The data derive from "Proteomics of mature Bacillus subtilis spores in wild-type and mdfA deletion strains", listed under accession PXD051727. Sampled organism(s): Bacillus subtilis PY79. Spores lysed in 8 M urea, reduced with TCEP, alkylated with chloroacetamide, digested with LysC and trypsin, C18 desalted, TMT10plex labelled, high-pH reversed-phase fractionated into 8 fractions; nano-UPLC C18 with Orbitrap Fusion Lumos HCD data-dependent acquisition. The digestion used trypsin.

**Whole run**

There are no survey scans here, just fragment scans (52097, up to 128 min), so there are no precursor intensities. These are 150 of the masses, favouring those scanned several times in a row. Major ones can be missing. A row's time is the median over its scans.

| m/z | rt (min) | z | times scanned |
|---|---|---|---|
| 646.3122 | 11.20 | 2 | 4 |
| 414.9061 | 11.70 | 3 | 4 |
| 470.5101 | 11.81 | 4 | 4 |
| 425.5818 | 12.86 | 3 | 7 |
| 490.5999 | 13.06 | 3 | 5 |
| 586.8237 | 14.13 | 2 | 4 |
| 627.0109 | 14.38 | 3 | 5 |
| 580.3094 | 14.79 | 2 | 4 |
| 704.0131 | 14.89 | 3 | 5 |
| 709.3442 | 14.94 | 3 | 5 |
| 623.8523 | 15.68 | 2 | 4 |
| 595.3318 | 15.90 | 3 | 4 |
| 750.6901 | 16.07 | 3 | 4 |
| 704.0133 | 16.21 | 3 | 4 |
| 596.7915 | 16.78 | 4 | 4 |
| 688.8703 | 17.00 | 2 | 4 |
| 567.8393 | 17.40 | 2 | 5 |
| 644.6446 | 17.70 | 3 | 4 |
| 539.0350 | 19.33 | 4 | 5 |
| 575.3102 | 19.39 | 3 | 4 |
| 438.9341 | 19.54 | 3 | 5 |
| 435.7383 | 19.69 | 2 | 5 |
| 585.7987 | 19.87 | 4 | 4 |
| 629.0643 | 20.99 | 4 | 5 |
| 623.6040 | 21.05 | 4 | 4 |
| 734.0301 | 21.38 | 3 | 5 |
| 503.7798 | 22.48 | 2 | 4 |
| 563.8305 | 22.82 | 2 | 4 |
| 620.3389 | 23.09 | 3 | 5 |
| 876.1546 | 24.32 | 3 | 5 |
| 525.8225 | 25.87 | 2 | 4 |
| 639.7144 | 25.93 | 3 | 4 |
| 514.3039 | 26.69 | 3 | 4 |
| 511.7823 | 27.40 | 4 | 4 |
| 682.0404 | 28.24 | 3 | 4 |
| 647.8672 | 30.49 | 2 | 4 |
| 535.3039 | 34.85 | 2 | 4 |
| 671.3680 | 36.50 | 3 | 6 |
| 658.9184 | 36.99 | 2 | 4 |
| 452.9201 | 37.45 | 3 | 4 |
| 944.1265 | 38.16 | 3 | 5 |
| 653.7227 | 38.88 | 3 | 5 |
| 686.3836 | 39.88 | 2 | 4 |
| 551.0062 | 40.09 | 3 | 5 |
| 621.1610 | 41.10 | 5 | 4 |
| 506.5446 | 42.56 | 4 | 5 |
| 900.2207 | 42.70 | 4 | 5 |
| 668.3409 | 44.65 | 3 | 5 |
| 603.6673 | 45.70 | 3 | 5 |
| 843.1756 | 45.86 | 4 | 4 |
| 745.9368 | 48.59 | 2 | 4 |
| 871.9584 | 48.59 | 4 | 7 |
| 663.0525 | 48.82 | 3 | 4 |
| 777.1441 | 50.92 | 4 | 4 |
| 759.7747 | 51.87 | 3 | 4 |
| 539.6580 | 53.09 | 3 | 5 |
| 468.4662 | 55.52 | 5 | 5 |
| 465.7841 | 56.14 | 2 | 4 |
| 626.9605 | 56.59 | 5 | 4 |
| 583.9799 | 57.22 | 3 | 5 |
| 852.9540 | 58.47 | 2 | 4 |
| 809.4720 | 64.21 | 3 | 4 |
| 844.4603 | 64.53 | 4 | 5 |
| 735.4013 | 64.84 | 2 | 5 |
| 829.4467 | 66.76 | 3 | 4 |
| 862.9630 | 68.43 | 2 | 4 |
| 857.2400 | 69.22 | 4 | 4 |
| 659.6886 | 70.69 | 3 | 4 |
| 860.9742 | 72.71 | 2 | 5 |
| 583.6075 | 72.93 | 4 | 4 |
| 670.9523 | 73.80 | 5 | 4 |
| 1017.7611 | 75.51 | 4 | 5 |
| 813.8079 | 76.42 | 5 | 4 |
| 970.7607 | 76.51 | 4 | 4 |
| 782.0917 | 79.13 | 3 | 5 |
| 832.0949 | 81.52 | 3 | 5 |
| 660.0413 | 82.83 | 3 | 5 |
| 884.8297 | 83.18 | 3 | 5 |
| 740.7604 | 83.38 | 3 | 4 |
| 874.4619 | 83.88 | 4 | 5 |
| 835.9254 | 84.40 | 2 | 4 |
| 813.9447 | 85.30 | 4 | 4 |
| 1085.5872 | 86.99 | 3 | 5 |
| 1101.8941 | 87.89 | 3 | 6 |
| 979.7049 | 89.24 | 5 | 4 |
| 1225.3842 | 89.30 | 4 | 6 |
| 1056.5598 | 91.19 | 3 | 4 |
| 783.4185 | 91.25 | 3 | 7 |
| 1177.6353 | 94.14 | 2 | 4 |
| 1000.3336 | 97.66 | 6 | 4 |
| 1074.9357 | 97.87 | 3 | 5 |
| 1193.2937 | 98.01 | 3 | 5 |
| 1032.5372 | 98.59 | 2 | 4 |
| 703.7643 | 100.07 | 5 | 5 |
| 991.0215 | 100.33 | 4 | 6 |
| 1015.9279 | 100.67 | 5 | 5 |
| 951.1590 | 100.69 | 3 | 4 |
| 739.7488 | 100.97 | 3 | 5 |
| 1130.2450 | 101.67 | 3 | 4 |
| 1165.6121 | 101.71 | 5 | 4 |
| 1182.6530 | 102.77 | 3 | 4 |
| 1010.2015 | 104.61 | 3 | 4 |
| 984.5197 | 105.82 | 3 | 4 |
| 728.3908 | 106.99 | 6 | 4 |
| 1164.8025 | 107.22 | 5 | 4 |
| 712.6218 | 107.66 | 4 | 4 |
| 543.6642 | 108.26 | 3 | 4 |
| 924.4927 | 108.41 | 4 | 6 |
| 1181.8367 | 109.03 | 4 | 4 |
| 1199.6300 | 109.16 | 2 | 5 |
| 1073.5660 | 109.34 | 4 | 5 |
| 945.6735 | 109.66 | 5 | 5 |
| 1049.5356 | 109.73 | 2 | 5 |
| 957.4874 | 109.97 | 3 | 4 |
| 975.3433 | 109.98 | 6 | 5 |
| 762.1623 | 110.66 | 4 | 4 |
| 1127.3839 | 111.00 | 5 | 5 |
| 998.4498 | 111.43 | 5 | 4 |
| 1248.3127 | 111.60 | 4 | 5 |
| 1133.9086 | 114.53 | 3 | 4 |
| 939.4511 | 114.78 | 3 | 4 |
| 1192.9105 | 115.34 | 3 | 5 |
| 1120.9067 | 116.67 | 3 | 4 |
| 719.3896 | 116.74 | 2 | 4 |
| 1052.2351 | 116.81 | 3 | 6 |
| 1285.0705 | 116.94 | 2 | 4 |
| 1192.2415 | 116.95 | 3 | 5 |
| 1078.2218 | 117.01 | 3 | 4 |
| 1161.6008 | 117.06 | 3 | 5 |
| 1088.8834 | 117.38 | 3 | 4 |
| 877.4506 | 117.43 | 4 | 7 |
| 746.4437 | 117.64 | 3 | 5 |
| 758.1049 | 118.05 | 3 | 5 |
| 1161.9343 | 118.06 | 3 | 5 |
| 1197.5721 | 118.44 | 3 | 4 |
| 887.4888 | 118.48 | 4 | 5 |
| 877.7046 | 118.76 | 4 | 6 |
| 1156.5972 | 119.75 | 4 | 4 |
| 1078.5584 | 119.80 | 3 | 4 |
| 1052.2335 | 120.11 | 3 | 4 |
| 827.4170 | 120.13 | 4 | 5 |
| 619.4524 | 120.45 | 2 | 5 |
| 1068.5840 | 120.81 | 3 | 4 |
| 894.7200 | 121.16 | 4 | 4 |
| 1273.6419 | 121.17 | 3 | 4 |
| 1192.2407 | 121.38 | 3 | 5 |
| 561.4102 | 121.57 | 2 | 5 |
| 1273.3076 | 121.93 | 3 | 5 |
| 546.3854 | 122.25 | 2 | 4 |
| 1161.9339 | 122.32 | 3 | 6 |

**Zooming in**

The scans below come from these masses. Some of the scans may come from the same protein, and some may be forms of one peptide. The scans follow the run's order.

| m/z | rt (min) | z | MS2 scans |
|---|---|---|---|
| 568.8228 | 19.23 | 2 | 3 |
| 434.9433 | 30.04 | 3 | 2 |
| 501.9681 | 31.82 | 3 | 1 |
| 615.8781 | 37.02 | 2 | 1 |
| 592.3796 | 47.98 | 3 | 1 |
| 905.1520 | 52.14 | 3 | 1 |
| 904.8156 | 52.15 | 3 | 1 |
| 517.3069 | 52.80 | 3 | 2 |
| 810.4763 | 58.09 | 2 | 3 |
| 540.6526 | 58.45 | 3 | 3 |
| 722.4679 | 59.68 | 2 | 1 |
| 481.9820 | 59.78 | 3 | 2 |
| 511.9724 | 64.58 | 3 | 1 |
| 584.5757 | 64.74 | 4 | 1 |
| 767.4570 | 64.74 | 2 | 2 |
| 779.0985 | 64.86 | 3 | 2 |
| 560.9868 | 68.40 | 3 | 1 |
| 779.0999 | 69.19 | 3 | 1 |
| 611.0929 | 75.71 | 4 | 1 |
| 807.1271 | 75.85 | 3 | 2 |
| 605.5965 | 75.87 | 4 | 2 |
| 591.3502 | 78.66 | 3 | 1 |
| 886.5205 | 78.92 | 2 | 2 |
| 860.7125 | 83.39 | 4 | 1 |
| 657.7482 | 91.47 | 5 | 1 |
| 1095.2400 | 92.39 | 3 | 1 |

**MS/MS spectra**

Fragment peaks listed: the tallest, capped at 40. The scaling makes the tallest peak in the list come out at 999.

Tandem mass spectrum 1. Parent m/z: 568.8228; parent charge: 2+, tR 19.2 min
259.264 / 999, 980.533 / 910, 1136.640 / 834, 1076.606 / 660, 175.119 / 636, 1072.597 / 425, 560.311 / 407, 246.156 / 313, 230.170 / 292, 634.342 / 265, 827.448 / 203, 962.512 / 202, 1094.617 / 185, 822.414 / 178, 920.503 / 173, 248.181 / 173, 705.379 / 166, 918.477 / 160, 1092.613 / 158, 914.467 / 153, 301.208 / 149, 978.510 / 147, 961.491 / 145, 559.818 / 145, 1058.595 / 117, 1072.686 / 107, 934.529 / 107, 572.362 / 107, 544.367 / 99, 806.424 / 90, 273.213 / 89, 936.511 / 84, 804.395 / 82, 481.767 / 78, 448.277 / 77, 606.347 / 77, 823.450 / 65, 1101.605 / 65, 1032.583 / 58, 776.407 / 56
Candidate: [+229.1629]-AFGEATRR
Chance of being right: 99%
Protein: Probable NADH-dependent flavin oxidoreductase YqiG (yqiG, P54524)
Fragment assignments:
- 175.119: y1
- 301.208: b1
- 448.277: b2
- 634.342: b4
- 705.379: b5
- 806.424: b6
- 481.767: b7(2+)
- 273.213: a1
- 606.347: a4
- 559.818: parent-18(2+)
- 560.311: parent-17(2+)
- 1136.640: parent
- 230.170: intact tag

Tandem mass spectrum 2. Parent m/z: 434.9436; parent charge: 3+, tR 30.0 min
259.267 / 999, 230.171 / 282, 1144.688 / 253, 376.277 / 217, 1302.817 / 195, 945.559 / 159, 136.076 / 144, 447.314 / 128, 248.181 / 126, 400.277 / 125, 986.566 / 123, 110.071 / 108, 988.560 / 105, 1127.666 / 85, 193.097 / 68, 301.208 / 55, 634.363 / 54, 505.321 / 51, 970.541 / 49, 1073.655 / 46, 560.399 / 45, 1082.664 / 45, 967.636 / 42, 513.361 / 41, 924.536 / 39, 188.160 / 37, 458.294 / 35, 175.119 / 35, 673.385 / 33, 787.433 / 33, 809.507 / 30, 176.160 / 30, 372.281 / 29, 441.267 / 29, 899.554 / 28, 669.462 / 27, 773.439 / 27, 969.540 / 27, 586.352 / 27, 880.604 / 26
Candidate: [+229.1629]-AVLREEK[+229.1629]
Chance of being right: 99%
Protein: Polyribonucleotide nucleotidyltransferase (pnp, P50849)
Fragment assignments:
- 376.277: y1
- 505.321: y2
- 634.363: y3
- 301.208: b1
- 400.277: b2
- 513.361: b3
- 669.462: b4
- 773.439: y4-17
- 372.281: a2
- 1302.817: parent
- 230.171: intact tag

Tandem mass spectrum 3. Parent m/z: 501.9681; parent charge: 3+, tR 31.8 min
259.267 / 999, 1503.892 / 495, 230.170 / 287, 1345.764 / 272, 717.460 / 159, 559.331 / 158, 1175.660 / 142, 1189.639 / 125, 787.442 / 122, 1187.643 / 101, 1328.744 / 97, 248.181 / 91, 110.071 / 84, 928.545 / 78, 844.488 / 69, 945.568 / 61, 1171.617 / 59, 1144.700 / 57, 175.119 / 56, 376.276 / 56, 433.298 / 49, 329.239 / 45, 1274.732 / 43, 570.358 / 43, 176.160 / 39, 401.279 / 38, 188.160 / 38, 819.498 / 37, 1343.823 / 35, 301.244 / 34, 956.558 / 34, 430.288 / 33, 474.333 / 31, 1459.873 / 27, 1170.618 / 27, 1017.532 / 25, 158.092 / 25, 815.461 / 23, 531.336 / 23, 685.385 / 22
Candidate: [+229.1629]-VTEIDK[+229.1629]QGR
Chance of being right: 99%
Protein: Polyribonucleotide nucleotidyltransferase (pnp, P50849)
Fragment assignments:
- 175.119: y1
- 717.460: y4
- 945.568: y6
- 1175.660: y8
- 329.239: b1
- 430.288: b2
- 559.331: b3
- 787.442: b5
- 1144.700: b6
- 158.092: y1-17
- 815.461: y5-17
- 928.545: y6-17
- 301.244: a1
- 531.336: a3
- 1503.892: parent
- 230.170: intact tag

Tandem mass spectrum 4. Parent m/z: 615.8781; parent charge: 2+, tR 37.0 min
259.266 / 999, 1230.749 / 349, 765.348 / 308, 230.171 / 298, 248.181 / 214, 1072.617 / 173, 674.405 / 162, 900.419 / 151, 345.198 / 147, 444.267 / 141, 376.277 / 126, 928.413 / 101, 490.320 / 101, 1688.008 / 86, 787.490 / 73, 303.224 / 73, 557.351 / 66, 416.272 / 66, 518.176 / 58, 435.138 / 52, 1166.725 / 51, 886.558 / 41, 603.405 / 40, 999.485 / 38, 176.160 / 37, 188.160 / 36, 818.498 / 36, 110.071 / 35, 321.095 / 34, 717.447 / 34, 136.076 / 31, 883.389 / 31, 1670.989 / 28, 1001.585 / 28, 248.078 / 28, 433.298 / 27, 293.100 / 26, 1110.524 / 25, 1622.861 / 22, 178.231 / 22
Candidate: [+229.1629]-DVIGPSGK[+229.1629]
Chance of being right: 99%
Protein: Polyribonucleotide nucleotidyltransferase (pnp, P50849)
Fragment assignments:
- 376.277: y1
- 433.298: y2
- 674.405: y5
- 787.490: y6
- 886.558: y7
- 345.198: b1
- 444.267: b2
- 557.351: b3
- 416.272: a2
- 1230.749: parent
- 230.171: intact tag

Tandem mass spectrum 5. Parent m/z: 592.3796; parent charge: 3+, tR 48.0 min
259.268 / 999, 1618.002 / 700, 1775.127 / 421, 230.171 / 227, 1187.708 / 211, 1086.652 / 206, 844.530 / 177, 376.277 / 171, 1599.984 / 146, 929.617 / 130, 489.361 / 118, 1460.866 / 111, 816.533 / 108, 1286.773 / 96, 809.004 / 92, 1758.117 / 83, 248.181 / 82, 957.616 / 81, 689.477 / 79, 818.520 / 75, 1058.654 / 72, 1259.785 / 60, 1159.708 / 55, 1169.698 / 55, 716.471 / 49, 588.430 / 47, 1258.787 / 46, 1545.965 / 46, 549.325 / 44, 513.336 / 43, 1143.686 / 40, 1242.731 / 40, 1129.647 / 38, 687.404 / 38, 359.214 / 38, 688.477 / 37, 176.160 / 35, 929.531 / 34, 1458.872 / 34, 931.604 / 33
Candidate: [+229.1629]-EK[+229.1629]QIETVIK[+229.1629]
Chance of being right: 99%
Protein: Probable NADH-dependent flavin oxidoreductase YqiG (yqiG, P54524)
Fragment assignments:
- 376.277: y1
- 489.361: y2
- 588.430: y3
- 689.477: y4
- 818.520: y5
- 931.604: y6
- 359.214: b1
- 716.471: b2
- 844.530: b3
- 957.616: b4
- 1086.652: b5
- 1187.708: b6
- 1286.773: b7
- 1169.698: b6-18
- 688.477: a2
- 816.533: a3
- 929.617: a4
- 1159.708: a6
- 1258.787: a7
- 1775.127: parent
- 230.171: intact tag
- 1259.785: a7 M+1

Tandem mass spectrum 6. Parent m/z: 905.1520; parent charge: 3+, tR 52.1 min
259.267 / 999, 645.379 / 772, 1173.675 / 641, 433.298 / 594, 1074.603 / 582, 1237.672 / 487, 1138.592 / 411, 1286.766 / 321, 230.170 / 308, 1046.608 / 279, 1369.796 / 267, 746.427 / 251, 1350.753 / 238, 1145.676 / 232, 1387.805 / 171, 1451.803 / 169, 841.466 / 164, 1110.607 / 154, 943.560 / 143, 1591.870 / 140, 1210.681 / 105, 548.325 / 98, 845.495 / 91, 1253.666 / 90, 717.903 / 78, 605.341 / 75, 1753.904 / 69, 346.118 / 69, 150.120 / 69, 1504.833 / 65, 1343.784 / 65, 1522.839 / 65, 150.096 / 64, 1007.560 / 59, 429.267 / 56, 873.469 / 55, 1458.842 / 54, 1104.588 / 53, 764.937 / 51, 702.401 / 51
Candidate: [+229.1629]-SK[+229.1629]EM[+15.9949]GMVITAC[+57.0215]ANVTPDGK[+229.1629] picked at isotope +1
Chance of being right: 95%
Protein: Probable NADH-dependent flavin oxidoreductase YqiG (yqiG, P54524)
Fragment assignments:
- 433.298: y2
- 548.325: y3
- 645.379: y4
- 746.427: y5
- 845.495: y6
- 1007.560: b5
- 1138.592: b6
- 1237.672: b7
- 1350.753: b8
- 1451.803: b9
- 1522.839: b10
- 1753.904: b12
- 943.560: b5-64
- 1074.603: b6-64
- 1173.675: b7-64
- 1387.805: b9-64
- 1458.842: b10-64
- 1504.833: b10-18
- 1110.607: a6
- 346.118: C[+57.0215]AN internal
- 230.170: intact tag

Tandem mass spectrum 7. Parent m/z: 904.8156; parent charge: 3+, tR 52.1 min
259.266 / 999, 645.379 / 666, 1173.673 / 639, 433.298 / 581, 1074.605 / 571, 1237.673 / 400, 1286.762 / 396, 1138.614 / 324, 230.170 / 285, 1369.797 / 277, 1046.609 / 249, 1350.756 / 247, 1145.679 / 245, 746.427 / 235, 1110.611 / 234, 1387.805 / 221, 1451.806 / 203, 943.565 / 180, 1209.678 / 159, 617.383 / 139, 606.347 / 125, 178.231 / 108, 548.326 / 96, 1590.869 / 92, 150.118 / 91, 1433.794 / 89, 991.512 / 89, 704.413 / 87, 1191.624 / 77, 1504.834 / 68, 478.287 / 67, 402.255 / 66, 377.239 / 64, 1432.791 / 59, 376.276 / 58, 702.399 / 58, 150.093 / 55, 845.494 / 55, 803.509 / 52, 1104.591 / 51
Candidate: [+229.1629]-SK[+229.1629]EM[+15.9949]GMVITAC[+57.0215]ANVTPDGK[+229.1629]
Chance of being right: 70%
Other possibilities: [+229.1629]-SK[+229.1629]EMGM[+15.9949]VITAC[+57.0215]ANVTPDGK[+229.1629] 30%
Protein: Probable NADH-dependent flavin oxidoreductase YqiG (yqiG, P54524)
Fragment assignments, taking the likeliest candidate:
- 376.276: y1
- 433.298: y2
- 548.326: y3
- 645.379: y4
- 746.427: y5
- 845.494: y6
- 803.509: b3
- 402.255: b3(2+)
- 1237.673: b7
- 1350.756: b8
- 1451.806: b9
- 943.565: b5-64
- 1074.605: b6-64
- 1173.673: b7-64
- 1286.762: b8-64
- 1387.805: b9-64
- 1433.794: b9-18
- 1504.834: b10-18
- 1209.678: a7
- 230.170: intact tag

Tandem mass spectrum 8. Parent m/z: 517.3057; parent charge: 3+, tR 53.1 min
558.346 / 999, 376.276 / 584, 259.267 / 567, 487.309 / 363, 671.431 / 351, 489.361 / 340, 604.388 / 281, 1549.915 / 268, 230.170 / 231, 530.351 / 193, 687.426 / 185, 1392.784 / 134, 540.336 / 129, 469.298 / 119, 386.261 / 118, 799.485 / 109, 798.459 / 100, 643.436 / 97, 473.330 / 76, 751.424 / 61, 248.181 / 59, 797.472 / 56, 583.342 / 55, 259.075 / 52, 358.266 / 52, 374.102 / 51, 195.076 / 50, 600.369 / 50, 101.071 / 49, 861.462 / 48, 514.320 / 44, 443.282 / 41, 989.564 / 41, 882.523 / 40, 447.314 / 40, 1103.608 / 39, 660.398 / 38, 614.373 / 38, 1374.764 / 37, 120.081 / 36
Candidate: [+229.1629]-GVTALQM[+15.9949]DIK[+229.1629]
Chance of being right: 99%
Protein: Polyribonucleotide nucleotidyltransferase (pnp, P50849)
Fragment assignments:
- 376.276: y1
- 489.361: y2
- 604.388: y3
- 751.424: y4
- 386.261: b2
- 487.309: b3
- 558.346: b4
- 671.431: b5
- 799.485: b6
- 687.426: y4-64
- 469.298: b3-18
- 540.336: b4-18
- 882.523: b7-64
- 358.266: a2
- 530.351: a4
- 643.436: a5
- 1549.915: parent
- 101.071: imm. Q
- 230.170: intact tag

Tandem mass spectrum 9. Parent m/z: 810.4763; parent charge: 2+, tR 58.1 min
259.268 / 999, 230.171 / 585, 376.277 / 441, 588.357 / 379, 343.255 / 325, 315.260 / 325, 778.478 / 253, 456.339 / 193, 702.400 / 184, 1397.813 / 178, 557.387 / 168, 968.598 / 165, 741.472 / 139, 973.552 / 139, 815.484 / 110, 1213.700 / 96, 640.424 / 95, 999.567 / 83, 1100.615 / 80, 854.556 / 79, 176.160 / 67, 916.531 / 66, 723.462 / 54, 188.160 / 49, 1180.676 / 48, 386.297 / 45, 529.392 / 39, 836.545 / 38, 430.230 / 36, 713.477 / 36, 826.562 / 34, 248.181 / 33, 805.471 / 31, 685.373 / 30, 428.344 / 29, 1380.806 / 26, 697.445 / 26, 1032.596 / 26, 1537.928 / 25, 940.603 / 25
Candidate: [+229.1629]-ILTM[+15.9949]TINPDK[+229.1629]
Chance of being right: 99%
Protein: Polyribonucleotide nucleotidyltransferase (pnp, P50849)
Fragment assignments:
- 376.277: y1
- 588.357: y3
- 702.400: y4
- 815.484: y5
- 916.531: y6
- 343.255: b1
- 456.339: b2
- 557.387: b3
- 805.471: b5
- 1032.596: b7
- 685.373: y4-17
- 999.567: y7-64
- 1100.615: y8-64
- 1213.700: y9-64
- 640.424: b4-64
- 741.472: b5-64
- 854.556: b6-64
- 968.598: b7-64
- 1180.676: b9-64
- 315.260: a1
- 428.344: a2
- 529.392: a3
- 778.478: parent-64(2+)
- 230.171: intact tag

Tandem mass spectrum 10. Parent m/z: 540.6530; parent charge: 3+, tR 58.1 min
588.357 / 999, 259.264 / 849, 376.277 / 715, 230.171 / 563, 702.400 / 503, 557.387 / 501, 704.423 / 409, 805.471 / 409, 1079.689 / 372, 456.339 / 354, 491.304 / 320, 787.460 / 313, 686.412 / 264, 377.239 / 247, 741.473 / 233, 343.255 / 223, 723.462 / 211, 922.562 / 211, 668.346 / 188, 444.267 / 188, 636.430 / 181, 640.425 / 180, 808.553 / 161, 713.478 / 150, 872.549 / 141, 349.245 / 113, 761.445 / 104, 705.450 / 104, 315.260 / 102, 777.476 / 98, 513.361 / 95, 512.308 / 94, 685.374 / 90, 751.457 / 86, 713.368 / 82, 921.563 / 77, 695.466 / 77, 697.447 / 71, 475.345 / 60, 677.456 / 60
Same neutral mass as scan 9, in a different charge state and at about the same time. The peaks in common include scan 9's b1, b2, b3, b5, y1, y3 and y4.
Candidate: [+229.1629]-ILTM[+15.9949]TINPDK[+229.1629]
Chance of being right: 99%
Protein: Polyribonucleotide nucleotidyltransferase (pnp, P50849)
Fragment assignments:
- 376.277: y1
- 491.304: y2
- 588.357: y3
- 702.400: y4
- 343.255: b1
- 456.339: b2
- 557.387: b3
- 704.423: b4
- 805.471: b5
- 685.374: y4-17
- 640.425: b4-64
- 686.412: b4-18
- 741.473: b5-64
- 787.460: b5-18
- 315.260: a1
- 777.476: a5
- 230.171: intact tag

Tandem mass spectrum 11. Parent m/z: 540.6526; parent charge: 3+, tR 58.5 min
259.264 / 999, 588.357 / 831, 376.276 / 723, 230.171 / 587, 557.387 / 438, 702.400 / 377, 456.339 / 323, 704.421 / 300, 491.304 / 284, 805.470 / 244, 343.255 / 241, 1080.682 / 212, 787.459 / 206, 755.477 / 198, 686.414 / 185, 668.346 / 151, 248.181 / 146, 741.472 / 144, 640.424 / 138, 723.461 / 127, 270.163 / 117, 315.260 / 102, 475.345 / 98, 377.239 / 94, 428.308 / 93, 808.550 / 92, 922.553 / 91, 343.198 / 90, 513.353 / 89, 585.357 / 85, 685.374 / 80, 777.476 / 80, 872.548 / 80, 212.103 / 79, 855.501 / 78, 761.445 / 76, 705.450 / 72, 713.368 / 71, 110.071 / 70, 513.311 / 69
Same precursor as scan 10 and at about the same time. Shared peaks include scan 10's b2, b3, b4, b5, y1, y2, y3 and y4.
Candidate: [+229.1629]-ILTM[+15.9949]TINPDK[+229.1629]
Chance of being right: 99%
Protein: Polyribonucleotide nucleotidyltransferase (pnp, P50849)
Fragment assignments:
- 376.276: y1
- 491.304: y2
- 588.357: y3
- 702.400: y4
- 343.255: b1
- 456.339: b2
- 557.387: b3
- 704.421: b4
- 805.470: b5
- 685.374: y4-17
- 640.424: b4-64
- 686.414: b4-18
- 741.472: b5-64
- 787.459: b5-18
- 315.260: a1
- 777.476: a5
- 212.103: NP internal
- 230.171: intact tag

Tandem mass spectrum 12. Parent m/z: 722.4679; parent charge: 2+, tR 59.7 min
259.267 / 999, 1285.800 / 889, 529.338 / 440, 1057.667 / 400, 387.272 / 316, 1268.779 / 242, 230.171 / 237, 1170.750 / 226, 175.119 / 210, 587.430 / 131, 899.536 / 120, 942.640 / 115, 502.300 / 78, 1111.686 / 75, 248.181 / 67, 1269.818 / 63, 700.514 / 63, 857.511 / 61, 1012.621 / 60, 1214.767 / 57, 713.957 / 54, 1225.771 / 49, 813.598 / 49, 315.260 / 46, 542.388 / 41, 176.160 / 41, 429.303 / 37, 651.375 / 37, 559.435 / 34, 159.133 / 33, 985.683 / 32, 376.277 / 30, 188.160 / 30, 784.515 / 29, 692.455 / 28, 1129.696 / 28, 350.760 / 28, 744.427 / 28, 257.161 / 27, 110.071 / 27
Candidate: [+229.1629]-K[+229.1629]IIEDLVR
Chance of being right: 99%
Protein: Polyribonucleotide nucleotidyltransferase (pnp, P50849)
Fragment assignments:
- 175.119: y1
- 387.272: y3
- 502.300: y4
- 744.427: y6
- 857.511: y7
- 587.430: b1
- 700.514: b2
- 813.598: b3
- 942.640: b4
- 1057.667: b5
- 529.338: b5(2+)
- 1170.750: b6
- 1269.818: b7
- 257.161: y2-17
- 559.435: a1
- 713.957: parent-17(2+)
- 230.171: intact tag

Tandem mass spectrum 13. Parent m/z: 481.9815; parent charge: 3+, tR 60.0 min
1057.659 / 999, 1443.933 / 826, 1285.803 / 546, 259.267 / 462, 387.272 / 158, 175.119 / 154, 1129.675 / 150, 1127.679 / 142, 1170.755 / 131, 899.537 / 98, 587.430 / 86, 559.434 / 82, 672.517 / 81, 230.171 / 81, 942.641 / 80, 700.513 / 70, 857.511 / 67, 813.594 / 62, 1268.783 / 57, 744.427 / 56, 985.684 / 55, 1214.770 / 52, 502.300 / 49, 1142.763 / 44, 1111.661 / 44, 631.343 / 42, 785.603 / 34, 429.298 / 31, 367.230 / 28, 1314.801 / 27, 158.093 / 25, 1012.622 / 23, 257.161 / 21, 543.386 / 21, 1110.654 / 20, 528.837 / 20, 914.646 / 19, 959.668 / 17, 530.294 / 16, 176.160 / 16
The same neutral mass as scan 12, in a different charge state and at about the same time. The peaks in common include scan 12's b4, b5, b6, y1, y3, y4, y6 and y7.
Candidate: [+229.1629]-K[+229.1629]IIEDLVR
Chance of being right: 99%
Protein: Polyribonucleotide nucleotidyltransferase (pnp, P50849)
Fragment assignments:
- 175.119: y1
- 387.272: y3
- 502.300: y4
- 631.343: y5
- 744.427: y6
- 857.511: y7
- 587.430: b1
- 700.513: b2
- 813.594: b3
- 942.641: b4
- 1057.659: b5
- 1170.755: b6
- 158.093: y1-17
- 257.161: y2-17
- 559.434: a1
- 672.517: a2
- 785.603: a3
- 914.646: a4
- 1142.763: a6
- 1443.933: parent
- 230.171: intact tag

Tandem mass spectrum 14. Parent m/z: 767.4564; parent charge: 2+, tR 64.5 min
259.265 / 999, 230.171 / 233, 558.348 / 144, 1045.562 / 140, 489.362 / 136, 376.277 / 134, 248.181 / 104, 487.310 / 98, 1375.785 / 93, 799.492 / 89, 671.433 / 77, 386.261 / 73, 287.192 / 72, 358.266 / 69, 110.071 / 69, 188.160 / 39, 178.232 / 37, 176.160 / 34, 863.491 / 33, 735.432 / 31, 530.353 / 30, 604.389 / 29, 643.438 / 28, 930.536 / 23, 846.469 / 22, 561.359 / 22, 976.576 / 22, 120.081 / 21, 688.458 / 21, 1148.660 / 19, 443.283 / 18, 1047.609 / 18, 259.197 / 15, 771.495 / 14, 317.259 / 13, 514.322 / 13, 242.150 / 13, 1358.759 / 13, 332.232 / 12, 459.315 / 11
Compared with scan 8, this peptide measures about 16.00 Da lighter. Shared peaks include scan 8's b2, b3, b4, b5, b6, y1, y2 and y3. Moved by the same mass: scan 8's y4 to 735.432.
Candidate: [+229.1629]-GVTALQMDIK[+229.1629]
Chance of being right: 99%
Protein: Polyribonucleotide nucleotidyltransferase (pnp, P50849)
Fragment assignments:
- 376.277: y1
- 489.362: y2
- 604.389: y3
- 735.432: y4
- 863.491: y5
- 976.576: y6
- 1047.609: y7
- 1148.660: y8
- 287.192: b1
- 386.261: b2
- 487.310: b3
- 558.348: b4
- 671.433: b5
- 799.492: b6
- 930.536: b7
- 1045.562: b8
- 846.469: y5-17
- 259.197: a1
- 358.266: a2
- 459.315: a3
- 530.353: a4
- 643.438: a5
- 771.495: a6
- 242.150: LQ internal
- 230.171: intact tag

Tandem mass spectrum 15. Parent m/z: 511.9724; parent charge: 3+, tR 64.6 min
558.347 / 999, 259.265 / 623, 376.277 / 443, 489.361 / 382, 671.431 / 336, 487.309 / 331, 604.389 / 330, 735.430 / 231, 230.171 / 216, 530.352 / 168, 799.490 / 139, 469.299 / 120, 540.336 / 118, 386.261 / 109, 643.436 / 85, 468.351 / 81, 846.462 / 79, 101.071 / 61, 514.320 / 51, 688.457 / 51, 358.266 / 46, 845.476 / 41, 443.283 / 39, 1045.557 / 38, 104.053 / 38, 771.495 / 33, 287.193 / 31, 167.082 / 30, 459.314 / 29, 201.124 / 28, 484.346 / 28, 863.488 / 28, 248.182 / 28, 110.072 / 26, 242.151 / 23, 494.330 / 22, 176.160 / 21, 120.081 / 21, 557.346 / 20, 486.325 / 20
Same neutral mass as scan 14, in a different charge state and at about the same time. Recurring here: that scan's b5, b6, b8, y1, y2, y3, y4 and y5.
Candidate: [+229.1629]-GVTALQMDIK[+229.1629]
Chance of being right: 99%
Protein: Polyribonucleotide nucleotidyltransferase (pnp, P50849)
Fragment assignments:
- 376.277: y1
- 489.361: y2
- 604.389: y3
- 735.430: y4
- 863.488: y5
- 287.193: b1
- 386.261: b2
- 487.309: b3
- 558.347: b4
- 671.431: b5
- 799.490: b6
- 1045.557: b8
- 845.476: y5-18
- 846.462: y5-17
- 469.299: b3-18
- 540.336: b4-18
- 358.266: a2
- 459.314: a3
- 530.352: a4
- 643.436: a5
- 771.495: a6
- 201.124: VT internal
- 242.151: LQ internal
- 101.071: imm. Q
- 104.053: imm. M
- 230.171: intact tag

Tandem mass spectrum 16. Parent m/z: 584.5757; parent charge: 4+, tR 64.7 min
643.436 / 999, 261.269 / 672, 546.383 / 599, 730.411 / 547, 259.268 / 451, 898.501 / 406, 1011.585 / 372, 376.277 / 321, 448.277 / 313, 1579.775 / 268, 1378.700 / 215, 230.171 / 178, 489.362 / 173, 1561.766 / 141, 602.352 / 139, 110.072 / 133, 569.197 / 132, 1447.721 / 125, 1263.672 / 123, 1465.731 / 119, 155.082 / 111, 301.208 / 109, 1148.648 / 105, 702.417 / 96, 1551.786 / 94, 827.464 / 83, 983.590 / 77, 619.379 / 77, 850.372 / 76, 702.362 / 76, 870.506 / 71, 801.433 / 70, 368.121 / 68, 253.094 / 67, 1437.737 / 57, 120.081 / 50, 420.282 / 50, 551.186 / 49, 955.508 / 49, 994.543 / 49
Candidate: [+229.1629]-AFPGQPAIHDDSNIPGLK[+229.1629]
Chance of being right: 99%
Protein: Probable NADH-dependent flavin oxidoreductase YqiG (yqiG, P54524)
Fragment assignments:
- 376.277: y1
- 489.362: y2
- 546.383: y3
- 643.436: y4
- 301.208: b1
- 448.277: b2
- 602.352: b4
- 730.411: b5
- 827.464: b6
- 898.501: b7
- 1011.585: b8
- 1148.648: b9
- 1263.672: b10
- 1378.700: b11
- 1465.731: b12
- 1579.775: b13
- 1447.721: b12-18
- 1561.766: b13-18
- 420.282: a2
- 702.417: a5
- 870.506: a7
- 983.590: a8
- 1437.737: a12
- 1551.786: a13
- 155.082: PG internal
- 253.094: HD internal
- 368.121: HDD internal
- 110.072: imm. H
- 120.081: imm. F
- 230.171: intact tag

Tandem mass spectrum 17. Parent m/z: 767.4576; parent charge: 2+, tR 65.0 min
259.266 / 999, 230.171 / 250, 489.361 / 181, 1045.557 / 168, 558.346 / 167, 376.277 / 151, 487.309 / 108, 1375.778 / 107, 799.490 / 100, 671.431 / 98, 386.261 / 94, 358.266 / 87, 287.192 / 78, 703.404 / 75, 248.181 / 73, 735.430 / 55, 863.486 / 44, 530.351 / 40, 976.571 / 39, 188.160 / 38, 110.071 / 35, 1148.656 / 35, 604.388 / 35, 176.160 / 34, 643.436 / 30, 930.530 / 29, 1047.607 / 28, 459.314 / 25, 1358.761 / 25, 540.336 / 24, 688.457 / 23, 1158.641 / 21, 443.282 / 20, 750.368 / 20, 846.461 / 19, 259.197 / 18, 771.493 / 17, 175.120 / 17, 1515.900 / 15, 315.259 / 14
Same precursor as scan 14. Recurring here: that scan's y1, y2, y3, y4, y5, y6, y7 and y8.
Candidate: [+229.1629]-GVTALQMDIK[+229.1629]
Chance of being right: 99%
Protein: Polyribonucleotide nucleotidyltransferase (pnp, P50849)
Fragment assignments:
- 376.277: y1
- 489.361: y2
- 604.388: y3
- 735.430: y4
- 863.486: y5
- 976.571: y6
- 1047.607: y7
- 1148.656: y8
- 287.192: b1
- 386.261: b2
- 487.309: b3
- 558.346: b4
- 671.431: b5
- 799.490: b6
- 930.530: b7
- 1045.557: b8
- 1158.641: b9
- 846.461: y5-17
- 540.336: b4-18
- 259.197: a1
- 358.266: a2
- 459.314: a3
- 530.351: a4
- 643.436: a5
- 771.493: a6
- 230.171: intact tag

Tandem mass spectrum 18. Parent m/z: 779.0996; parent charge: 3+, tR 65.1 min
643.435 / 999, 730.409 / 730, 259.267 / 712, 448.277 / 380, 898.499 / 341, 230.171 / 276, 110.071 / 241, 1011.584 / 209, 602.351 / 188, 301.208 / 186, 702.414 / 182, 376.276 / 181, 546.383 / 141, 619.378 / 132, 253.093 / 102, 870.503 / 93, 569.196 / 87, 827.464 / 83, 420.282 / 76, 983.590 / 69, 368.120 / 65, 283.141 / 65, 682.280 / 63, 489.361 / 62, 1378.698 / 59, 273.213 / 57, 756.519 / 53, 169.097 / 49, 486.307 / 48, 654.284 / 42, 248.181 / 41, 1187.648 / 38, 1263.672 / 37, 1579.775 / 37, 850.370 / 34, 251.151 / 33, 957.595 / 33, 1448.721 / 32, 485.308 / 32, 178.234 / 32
Same neutral mass as scan 16, at another charge and at about the same time. The peaks in common include scan 16's b8, b10, b11, b13, y1, y2, y3 and y4.
Candidate: [+229.1629]-AFPGQPAIHDDSNIPGLK[+229.1629]
Chance of being right: 99%
Protein: Probable NADH-dependent flavin oxidoreductase YqiG (yqiG, P54524)
Fragment assignments:
- 376.276: y1
- 489.361: y2
- 546.383: y3
- 643.435: y4
- 756.519: y5
- 957.595: y7
- 1187.648: y9
- 301.208: b1
- 448.277: b2
- 602.351: b4
- 730.409: b5
- 827.464: b6
- 898.499: b7
- 1011.584: b8
- 1263.672: b10
- 1378.698: b11
- 1579.775: b13
- 273.213: a1
- 420.282: a2
- 702.414: a5
- 870.503: a7
- 983.590: a8
- 169.097: PA internal
- 251.151: IH internal
- 253.093: HD internal
- 283.141: PGQ internal
- 368.120: HDD internal
- 110.071: imm. H
- 230.171: intact tag

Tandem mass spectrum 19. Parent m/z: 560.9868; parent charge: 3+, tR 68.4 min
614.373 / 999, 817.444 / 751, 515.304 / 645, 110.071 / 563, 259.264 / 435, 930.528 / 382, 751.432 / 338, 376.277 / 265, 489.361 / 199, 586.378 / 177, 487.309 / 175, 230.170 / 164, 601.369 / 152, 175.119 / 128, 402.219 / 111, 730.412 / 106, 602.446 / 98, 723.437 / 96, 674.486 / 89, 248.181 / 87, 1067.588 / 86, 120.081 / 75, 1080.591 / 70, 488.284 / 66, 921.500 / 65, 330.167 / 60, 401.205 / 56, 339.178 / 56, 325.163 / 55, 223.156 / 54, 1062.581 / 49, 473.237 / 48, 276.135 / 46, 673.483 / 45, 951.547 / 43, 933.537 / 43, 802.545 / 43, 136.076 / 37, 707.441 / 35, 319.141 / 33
Candidate: [+229.1629]-DGLVHISELALER
Chance of being right: 99%
Protein: Polyribonucleotide nucleotidyltransferase (pnp, P50849)
Fragment assignments:
- 175.119: y1
- 488.284: y4
- 601.369: y5
- 730.412: y6
- 817.444: y7
- 930.528: y8
- 1067.588: y9
- 402.219: b2
- 515.304: b3
- 614.373: b4
- 751.432: b5
- 951.547: b7
- 1080.591: b8
- 933.537: b7-18
- 1062.581: b8-18
- 487.309: a3
- 586.378: a4
- 723.437: a5
- 330.167: ISE internal
- 401.205: SELA internal
- 110.071: imm. H
- 230.170: intact tag

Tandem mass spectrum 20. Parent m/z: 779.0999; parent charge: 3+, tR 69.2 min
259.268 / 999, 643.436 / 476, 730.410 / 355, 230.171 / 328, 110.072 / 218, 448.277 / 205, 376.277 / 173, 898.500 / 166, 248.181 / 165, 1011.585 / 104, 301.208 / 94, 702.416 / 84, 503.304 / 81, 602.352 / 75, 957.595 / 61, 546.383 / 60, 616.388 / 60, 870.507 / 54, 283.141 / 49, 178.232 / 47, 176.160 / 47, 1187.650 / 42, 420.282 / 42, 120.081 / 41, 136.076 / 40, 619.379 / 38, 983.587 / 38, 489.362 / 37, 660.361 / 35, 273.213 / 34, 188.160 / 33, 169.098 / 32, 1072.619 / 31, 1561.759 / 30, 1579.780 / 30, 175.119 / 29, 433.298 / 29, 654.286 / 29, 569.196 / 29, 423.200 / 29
Same precursor as scan 18, but 4 min later. The peaks in common include that scan's b8, b13, y1, y2, y3, y4, y7 and y9.
Candidate: [+229.1629]-AFPGQPAIHDDSNIPGLK[+229.1629]
Chance of being right: 99%
Protein: Probable NADH-dependent flavin oxidoreductase YqiG (yqiG, P54524)
Fragment assignments:
- 376.277: y1
- 489.362: y2
- 546.383: y3
- 643.436: y4
- 957.595: y7
- 1072.619: y8
- 1187.650: y9
- 301.208: b1
- 448.277: b2
- 602.352: b4
- 730.410: b5
- 898.500: b7
- 1011.585: b8
- 1579.780: b13
- 1561.759: b13-18
- 273.213: a1
- 420.282: a2
- 702.416: a5
- 870.507: a7
- 983.587: a8
- 169.098: PA internal
- 283.141: PGQ internal
- 110.072: imm. H
- 120.081: imm. F
- 230.171: intact tag

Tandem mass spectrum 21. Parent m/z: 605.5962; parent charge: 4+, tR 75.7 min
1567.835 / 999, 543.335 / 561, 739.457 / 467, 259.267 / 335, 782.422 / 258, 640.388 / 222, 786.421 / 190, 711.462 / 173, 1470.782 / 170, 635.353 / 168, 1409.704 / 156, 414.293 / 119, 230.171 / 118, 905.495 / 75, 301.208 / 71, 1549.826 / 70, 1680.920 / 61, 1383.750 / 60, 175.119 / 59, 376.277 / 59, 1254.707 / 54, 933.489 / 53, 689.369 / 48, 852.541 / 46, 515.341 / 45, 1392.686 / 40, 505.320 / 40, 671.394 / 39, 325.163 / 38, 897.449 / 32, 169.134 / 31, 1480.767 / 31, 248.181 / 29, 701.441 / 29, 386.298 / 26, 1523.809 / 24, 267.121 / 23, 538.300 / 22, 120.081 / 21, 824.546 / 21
Candidate: [+229.1629]-ALEPVIPSEK[+229.1629]DFPYTVR
Chance of being right: 99%
Protein: Polyribonucleotide nucleotidyltransferase (pnp, P50849)
Fragment assignments:
- 175.119: y1
- 538.300: y4
- 635.353: y5
- 782.422: y6
- 897.449: y7
- 1254.707: y8
- 1383.750: y9
- 1470.782: y10
- 1567.835: y11
- 1680.920: y12
- 301.208: b1
- 414.293: b2
- 543.335: b3
- 640.388: b4
- 739.457: b5
- 852.541: b6
- 1549.826: y11-18
- 386.298: a2
- 515.341: a3
- 711.462: a5
- 824.546: a6
- 671.394: PSEK[+229.1629] internal
- 689.369: SEK[+229.1629]D internal
- 786.421: PSEK[+229.1629]D internal
- 933.489: PSEK[+229.1629]DF internal
- 120.081: imm. F
- 230.171: intact tag

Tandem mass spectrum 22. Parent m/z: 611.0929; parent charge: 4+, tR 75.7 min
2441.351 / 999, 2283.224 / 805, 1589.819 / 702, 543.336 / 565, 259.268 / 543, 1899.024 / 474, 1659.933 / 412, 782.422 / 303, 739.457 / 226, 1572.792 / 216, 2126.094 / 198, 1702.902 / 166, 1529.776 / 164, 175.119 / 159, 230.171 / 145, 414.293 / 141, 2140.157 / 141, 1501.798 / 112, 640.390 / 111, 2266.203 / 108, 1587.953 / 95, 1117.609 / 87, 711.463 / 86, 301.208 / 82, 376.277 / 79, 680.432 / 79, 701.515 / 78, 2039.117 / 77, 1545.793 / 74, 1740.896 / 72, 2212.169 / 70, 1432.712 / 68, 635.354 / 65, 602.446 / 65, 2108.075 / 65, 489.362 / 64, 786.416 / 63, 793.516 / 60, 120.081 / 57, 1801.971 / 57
Compared with scan 21, this peptide measures about 21.99 Da heavier. Shared peaks include that scan's b1, b2, b3, b4, b5, y1, y5 and y6. Moved by the same mass: that scan's y11 to 1589.819, y12 to 1702.902.
Candidate: [+229.1629]-ALEPVIPSEK[+229.1629]DFPYTVR, carrying a sodium ion in place of a proton (+21.982 Da) at an undetermined site
Chance of being right: 90%
Protein: Polyribonucleotide nucleotidyltransferase (pnp, P50849)
Fragment assignments:
- 175.119: y1
- 635.354: y5
- 782.422: y6
- 1589.819: y11
- 1702.902: y12
- 1801.971: y13
- 1899.024: y14
- 301.208: b1
- 414.293: b2
- 543.336: b3
- 640.390: b4
- 739.457: b5
- 1659.933: b11
- 1572.792: y11-17
- 711.463: a5
- 2441.351: parent
- 120.081: imm. F
- 230.171: intact tag

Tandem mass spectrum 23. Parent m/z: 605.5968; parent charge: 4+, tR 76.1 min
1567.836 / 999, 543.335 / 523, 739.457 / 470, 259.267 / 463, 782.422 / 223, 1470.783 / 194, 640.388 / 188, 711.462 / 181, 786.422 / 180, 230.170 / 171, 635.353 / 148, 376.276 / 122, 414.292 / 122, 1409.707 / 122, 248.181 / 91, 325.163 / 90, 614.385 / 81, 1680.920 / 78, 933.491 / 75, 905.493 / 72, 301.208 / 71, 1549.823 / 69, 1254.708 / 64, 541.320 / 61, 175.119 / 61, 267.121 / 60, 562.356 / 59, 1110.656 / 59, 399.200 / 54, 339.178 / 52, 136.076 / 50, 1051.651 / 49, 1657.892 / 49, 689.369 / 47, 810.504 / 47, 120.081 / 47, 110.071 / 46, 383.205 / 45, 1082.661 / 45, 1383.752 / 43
The same precursor as scan 21 and at about the same time. Recurring here: that scan's y1, y5, y6, y8, y9, y10, y11 and y12.
Candidate: [+229.1629]-ALEPVIPSEK[+229.1629]DFPYTVR
Chance of being right: 99%
Protein: Polyribonucleotide nucleotidyltransferase (pnp, P50849)
Fragment assignments:
- 175.119: y1
- 635.353: y5
- 782.422: y6
- 1254.708: y8
- 1383.752: y9
- 1470.783: y10
- 1567.836: y11
- 1680.920: y12
- 301.208: b1
- 414.292: b2
- 543.335: b3
- 640.388: b4
- 739.457: b5
- 383.205: y6-17(2+)
- 1549.823: y11-18
- 711.462: a5
- 689.369: SEK[+229.1629]D internal
- 786.422: PSEK[+229.1629]D internal
- 933.491: PSEK[+229.1629]DF internal
- 120.081: imm. F
- 136.076: imm. Y
- 230.170: intact tag

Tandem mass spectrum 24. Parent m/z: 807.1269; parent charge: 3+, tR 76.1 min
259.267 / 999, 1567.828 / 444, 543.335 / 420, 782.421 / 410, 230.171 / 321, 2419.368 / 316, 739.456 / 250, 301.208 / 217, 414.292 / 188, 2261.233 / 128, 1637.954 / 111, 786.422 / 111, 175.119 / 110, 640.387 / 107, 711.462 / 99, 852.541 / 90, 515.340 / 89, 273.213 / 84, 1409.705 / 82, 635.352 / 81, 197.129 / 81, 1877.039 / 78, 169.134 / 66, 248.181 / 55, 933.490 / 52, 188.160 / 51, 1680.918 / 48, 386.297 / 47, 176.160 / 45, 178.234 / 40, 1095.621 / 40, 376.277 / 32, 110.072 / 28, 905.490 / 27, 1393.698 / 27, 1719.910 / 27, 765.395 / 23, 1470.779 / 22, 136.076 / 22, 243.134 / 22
Same neutral mass as scan 23, at another charge and at about the same time. The peaks in common include scan 23's b4, b5, y1, y5, y6, y10, y11 and y12.
Candidate: [+229.1629]-ALEPVIPSEK[+229.1629]DFPYTVR
Chance of being right: 99%
Protein: Polyribonucleotide nucleotidyltransferase (pnp, P50849)
Fragment assignments:
- 175.119: y1
- 635.352: y5
- 782.421: y6
- 1470.779: y10
- 1567.828: y11
- 1680.918: y12
- 1877.039: y14
- 301.208: b1
- 414.292: b2
- 543.335: b3
- 640.387: b4
- 739.456: b5
- 852.541: b6
- 1637.954: b11
- 765.395: y6-17
- 273.213: a1
- 386.297: a2
- 515.340: a3
- 711.462: a5
- 2419.368: parent
- 169.134: PV-28 internal
- 197.129: PV internal
- 243.134: LE internal
- 786.422: PSEK[+229.1629]D internal
- 933.490: PSEK[+229.1629]DF internal
- 136.076: imm. Y
- 230.171: intact tag

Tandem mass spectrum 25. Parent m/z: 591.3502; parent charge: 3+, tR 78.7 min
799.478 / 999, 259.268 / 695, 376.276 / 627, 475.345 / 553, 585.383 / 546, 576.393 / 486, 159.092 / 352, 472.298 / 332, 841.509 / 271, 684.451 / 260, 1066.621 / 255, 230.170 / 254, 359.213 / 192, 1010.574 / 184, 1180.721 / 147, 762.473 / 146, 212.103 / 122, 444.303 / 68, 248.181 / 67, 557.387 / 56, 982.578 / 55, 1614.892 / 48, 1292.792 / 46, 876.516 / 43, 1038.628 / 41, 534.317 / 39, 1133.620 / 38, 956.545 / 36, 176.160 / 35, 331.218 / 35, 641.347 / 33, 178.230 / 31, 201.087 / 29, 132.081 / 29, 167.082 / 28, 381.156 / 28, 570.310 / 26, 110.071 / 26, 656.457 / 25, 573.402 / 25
Candidate: [+229.1629]-EILVDPNWTVK[+229.1629]
Chance of being right: 99%
Protein: Probable NADH-dependent flavin oxidoreductase YqiG (yqiG, P54524)
Fragment assignments:
- 376.276: y1
- 475.345: y2
- 576.393: y3
- 762.473: y4
- 876.516: y5
- 359.213: b1
- 472.298: b2
- 585.383: b3
- 684.451: b4
- 799.478: b5
- 1010.574: b7
- 956.545: y6-17
- 331.218: a1
- 444.303: a2
- 557.387: a3
- 656.457: a4
- 982.578: a7
- 212.103: PN internal
- 159.092: imm. W
- 230.170: intact tag

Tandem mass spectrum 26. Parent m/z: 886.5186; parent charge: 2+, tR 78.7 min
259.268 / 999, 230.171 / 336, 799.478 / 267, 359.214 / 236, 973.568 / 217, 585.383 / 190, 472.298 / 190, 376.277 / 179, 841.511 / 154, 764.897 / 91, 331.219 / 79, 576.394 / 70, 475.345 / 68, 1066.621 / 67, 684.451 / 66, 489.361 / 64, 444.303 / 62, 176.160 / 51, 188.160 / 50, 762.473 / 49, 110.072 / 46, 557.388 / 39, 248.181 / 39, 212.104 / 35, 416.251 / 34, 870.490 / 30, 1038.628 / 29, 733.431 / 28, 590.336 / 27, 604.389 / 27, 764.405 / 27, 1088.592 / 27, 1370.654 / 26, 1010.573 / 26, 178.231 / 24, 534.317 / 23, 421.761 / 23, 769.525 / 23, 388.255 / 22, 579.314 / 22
Same neutral mass as scan 25, in a different charge state and at about the same time. Shared peaks include that scan's b3, b4, b5, b7, y1, y2, y3 and y4.
Candidate: [+229.1629]-EILVDPNWTVK[+229.1629]
Chance of being right: 99%
Protein: Probable NADH-dependent flavin oxidoreductase YqiG (yqiG, P54524)
Fragment assignments:
- 376.277: y1
- 475.345: y2
- 576.394: y3
- 762.473: y4
- 973.568: y6
- 1088.592: y7
- 359.214: b1
- 472.298: b2
- 585.383: b3
- 684.451: b4
- 799.478: b5
- 1010.573: b7
- 331.219: a1
- 444.303: a2
- 557.388: a3
- 212.104: PN internal
- 230.171: intact tag

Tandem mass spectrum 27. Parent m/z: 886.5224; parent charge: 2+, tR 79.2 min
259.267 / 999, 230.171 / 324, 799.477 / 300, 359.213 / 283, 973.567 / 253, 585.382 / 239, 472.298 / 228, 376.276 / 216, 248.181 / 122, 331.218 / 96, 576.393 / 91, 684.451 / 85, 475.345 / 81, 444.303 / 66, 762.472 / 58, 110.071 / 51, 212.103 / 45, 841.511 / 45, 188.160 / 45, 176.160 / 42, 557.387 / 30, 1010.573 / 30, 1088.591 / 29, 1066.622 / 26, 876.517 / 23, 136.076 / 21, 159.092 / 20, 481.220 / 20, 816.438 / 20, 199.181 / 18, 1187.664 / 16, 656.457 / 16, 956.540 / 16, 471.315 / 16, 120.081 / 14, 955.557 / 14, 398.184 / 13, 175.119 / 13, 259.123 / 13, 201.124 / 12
Same neutral mass as scan 25, in a different charge state. The peaks in common include scan 25's b4, b5, b7, y1, y2, y3, y4 and y5.
Candidate: [+229.1629]-EILVDPNWTVK[+229.1629]
Chance of being right: 99%
Protein: Probable NADH-dependent flavin oxidoreductase YqiG (yqiG, P54524)
Fragment assignments:
- 376.276: y1
- 475.345: y2
- 576.393: y3
- 762.472: y4
- 876.517: y5
- 973.567: y6
- 1088.591: y7
- 1187.664: y8
- 359.213: b1
- 472.298: b2
- 585.382: b3
- 684.451: b4
- 799.477: b5
- 1010.573: b7
- 955.557: y6-18
- 956.540: y6-17
- 331.218: a1
- 444.303: a2
- 557.387: a3
- 656.457: a4
- 201.124: TV internal
- 212.103: PN internal
- 398.184: PNW internal
- 159.092: imm. W
- 230.171: intact tag

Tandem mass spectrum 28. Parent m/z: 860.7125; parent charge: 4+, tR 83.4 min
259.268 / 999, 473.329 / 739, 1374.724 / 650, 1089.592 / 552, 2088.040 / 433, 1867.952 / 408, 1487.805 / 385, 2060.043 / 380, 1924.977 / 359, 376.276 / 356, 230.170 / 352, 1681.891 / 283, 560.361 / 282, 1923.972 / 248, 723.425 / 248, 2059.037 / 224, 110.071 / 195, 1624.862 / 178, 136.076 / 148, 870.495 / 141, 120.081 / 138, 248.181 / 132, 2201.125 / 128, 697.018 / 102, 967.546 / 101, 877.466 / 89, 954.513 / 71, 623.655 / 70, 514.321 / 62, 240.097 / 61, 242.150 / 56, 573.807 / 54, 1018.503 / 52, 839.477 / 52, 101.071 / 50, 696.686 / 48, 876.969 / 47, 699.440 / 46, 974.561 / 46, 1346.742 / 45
Candidate: [+229.1629]-RAIEAGFDGVEIHGAN[+0.9840]GYLIQQFYSPK[+229.1629]
Chance of being right: 60%
Other possibilities: [+229.1629]-RAIEAGFDGVEIHGANGYLIQQFYSPK[+229.1629] picked at isotope +1 35%
Protein: Probable NADH-dependent flavin oxidoreductase YqiG (yqiG, P54524)
Fragment assignments, taking the likeliest candidate:
- 376.276: y1
- 473.329: y2
- 560.361: y3
- 723.425: y4
- 870.495: y5
- 699.440: b4
- 974.561: b7
- 1089.592: b8
- 573.807: b9(2+)
- 1374.724: b11
- 1487.805: b12
- 1624.862: b13
- 1681.891: b14
- 876.969: b15(2+)
- 1867.952: b16
- 1924.977: b17
- 2088.040: b18
- 696.686: b18(3+)
- 2201.125: b19
- 2060.043: a18
- 242.150: IQ internal
- 101.071: imm. Q
- 110.071: imm. H
- 120.081: imm. F
- 136.076: imm. Y
- 230.170: intact tag
- 697.018: b18(3+) M+1
- 877.466: b15(2+) M+1

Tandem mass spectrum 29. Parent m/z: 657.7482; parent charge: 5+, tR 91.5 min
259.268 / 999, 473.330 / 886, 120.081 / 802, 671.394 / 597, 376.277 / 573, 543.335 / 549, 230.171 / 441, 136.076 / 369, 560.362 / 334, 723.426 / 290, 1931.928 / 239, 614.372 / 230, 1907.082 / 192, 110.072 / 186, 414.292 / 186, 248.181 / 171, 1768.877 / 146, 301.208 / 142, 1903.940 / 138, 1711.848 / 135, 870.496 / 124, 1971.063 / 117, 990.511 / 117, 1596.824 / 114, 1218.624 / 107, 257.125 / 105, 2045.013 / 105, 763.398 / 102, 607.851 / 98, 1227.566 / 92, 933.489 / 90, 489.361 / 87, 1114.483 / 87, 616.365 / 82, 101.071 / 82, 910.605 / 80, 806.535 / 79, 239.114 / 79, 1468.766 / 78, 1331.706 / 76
Candidate: [+229.1629]-AIEAGFDGVEIHGAN[+0.9840]GYLIQQFYSPK[+229.1629] picked at isotope +1
Chance of being right: 90%
Protein: Probable NADH-dependent flavin oxidoreductase YqiG (yqiG, P54524)
Fragment assignments:
- 376.277: y1
- 473.330: y2
- 560.362: y3
- 723.426: y4
- 870.496: y5
- 301.208: b1
- 414.292: b2
- 543.335: b3
- 614.372: b4
- 671.394: b5
- 933.489: b7
- 990.511: b8
- 1218.624: b10
- 1331.706: b11
- 1468.766: b12
- 763.398: b13(2+)
- 1596.824: b14
- 1711.848: b15
- 1768.877: b16
- 1931.928: b17
- 2045.013: b18
- 1903.940: a17
- 257.125: QQ internal
- 101.071: imm. Q
- 110.072: imm. H
- 120.081: imm. F
- 136.076: imm. Y
- 230.171: intact tag

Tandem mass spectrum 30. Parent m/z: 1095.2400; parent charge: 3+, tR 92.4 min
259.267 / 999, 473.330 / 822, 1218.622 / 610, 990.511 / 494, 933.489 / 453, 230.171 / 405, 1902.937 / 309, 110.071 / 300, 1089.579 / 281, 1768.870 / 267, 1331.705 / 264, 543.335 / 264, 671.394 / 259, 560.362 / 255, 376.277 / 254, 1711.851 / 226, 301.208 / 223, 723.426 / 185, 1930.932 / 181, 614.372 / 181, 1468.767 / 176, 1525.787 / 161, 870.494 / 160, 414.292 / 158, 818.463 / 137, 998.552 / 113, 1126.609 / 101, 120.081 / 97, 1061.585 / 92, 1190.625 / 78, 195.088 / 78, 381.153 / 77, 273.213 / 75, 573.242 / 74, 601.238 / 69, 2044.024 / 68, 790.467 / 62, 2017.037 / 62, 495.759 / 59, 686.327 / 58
Candidate: [+229.1629]-AIEAGFDGVEIHGAN[+0.9840]GYLIQQFYSPK[+229.1629]
Chance of being right: 90%
Protein: Probable NADH-dependent flavin oxidoreductase YqiG (yqiG, P54524)
Fragment assignments:
- 376.277: y1
- 473.330: y2
- 560.362: y3
- 723.426: y4
- 870.494: y5
- 998.552: y6
- 1126.609: y7
- 301.208: b1
- 414.292: b2
- 543.335: b3
- 614.372: b4
- 671.394: b5
- 818.463: b6
- 933.489: b7
- 990.511: b8
- 1089.579: b9
- 1218.622: b10
- 1331.705: b11
- 1468.767: b12
- 1525.787: b13
- 1711.851: b15
- 1768.870: b16
- 273.213: a1
- 790.467: a6
- 1061.585: a9
- 1190.625: a10
- 195.088: HG internal
- 381.153: HGAN[+0.9840] internal
- 110.071: imm. H
- 120.081: imm. F
- 230.171: intact tag

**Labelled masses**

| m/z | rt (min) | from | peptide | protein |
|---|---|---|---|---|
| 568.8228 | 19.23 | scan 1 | [+229.1629]-AFGEATRR | yqiG |
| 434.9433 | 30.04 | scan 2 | [+229.1629]-AVLREEK[+229.1629] | pnp |
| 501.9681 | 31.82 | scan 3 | [+229.1629]-VTEIDK[+229.1629]QGR | pnp |
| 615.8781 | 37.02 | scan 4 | [+229.1629]-DVIGPSGK[+229.1629] | pnp |
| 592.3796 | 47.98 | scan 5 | [+229.1629]-EK[+229.1629]QIETVIK[+229.1629] | yqiG |
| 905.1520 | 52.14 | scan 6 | [+229.1629]-SK[+229.1629]EM[+15.9949]GMVITAC[+57.0215]ANVTPDGK[+229.1629] picked at isotope +1 | yqiG |
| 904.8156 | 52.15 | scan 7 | [+229.1629]-SK[+229.1629]EM[+15.9949]GMVITAC[+57.0215]ANVTPDGK[+229.1629] (site uncertain) | yqiG |
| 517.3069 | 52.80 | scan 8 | [+229.1629]-GVTALQM[+15.9949]DIK[+229.1629] | pnp |
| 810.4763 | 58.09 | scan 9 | [+229.1629]-ILTM[+15.9949]TINPDK[+229.1629] | pnp |
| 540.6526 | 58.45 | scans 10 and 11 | [+229.1629]-ILTM[+15.9949]TINPDK[+229.1629] | pnp |
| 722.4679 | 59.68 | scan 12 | [+229.1629]-K[+229.1629]IIEDLVR | pnp |
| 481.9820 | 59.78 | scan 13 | [+229.1629]-K[+229.1629]IIEDLVR | pnp |
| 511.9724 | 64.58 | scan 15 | [+229.1629]-GVTALQMDIK[+229.1629] | pnp |
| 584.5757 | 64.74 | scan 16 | [+229.1629]-AFPGQPAIHDDSNIPGLK[+229.1629] | yqiG |
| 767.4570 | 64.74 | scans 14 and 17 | [+229.1629]-GVTALQMDIK[+229.1629] | pnp |
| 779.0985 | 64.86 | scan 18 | [+229.1629]-AFPGQPAIHDDSNIPGLK[+229.1629] | yqiG |
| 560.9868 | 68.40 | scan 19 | [+229.1629]-DGLVHISELALER | pnp |
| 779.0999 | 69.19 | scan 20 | [+229.1629]-AFPGQPAIHDDSNIPGLK[+229.1629] | yqiG |
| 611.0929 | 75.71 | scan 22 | [+229.1629]-ALEPVIPSEK[+229.1629]DFPYTVR and a sodium ion in place of a proton (+21.982 Da), position not fixed by the fragments | pnp |
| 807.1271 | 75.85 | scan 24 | [+229.1629]-ALEPVIPSEK[+229.1629]DFPYTVR | pnp |
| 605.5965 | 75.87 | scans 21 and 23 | [+229.1629]-ALEPVIPSEK[+229.1629]DFPYTVR | pnp |
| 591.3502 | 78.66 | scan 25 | [+229.1629]-EILVDPNWTVK[+229.1629] | yqiG |
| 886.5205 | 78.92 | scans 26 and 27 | [+229.1629]-EILVDPNWTVK[+229.1629] | yqiG |
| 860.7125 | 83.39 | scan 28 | [+229.1629]-RAIEAGFDGVEIHGAN[+0.9840]GYLIQQFYSPK[+229.1629] (uncertain) | yqiG |
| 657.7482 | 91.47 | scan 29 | [+229.1629]-AIEAGFDGVEIHGAN[+0.9840]GYLIQQFYSPK[+229.1629] picked at isotope +1 | yqiG |
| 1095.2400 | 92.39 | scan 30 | [+229.1629]-AIEAGFDGVEIHGAN[+0.9840]GYLIQQFYSPK[+229.1629] | yqiG |

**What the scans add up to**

- Scans 1, 5, 6, 7, 16, 18, 20, 25, 26, 27, 28, 29 and 30: 7 peptides of Probable NADH-dependent flavin oxidoreductase YqiG (yqiG, P54524). These scans cover residues 52-88, 150-183, 320-330 and 336-344 of its 372 residues.
- Scans 2, 3, 4, 8, 9, 10, 11, 12, 13, 14, 15, 17, 19, 21, 22, 23 and 24: 8 peptides of Polyribonucleotide nucleotidyltransferase (pnp, P50849). These scans cover residues 411-427, 502-511, 556-565, 568-575, 611-618, 647-659, 677-685 and 692-698 of its 705 residues.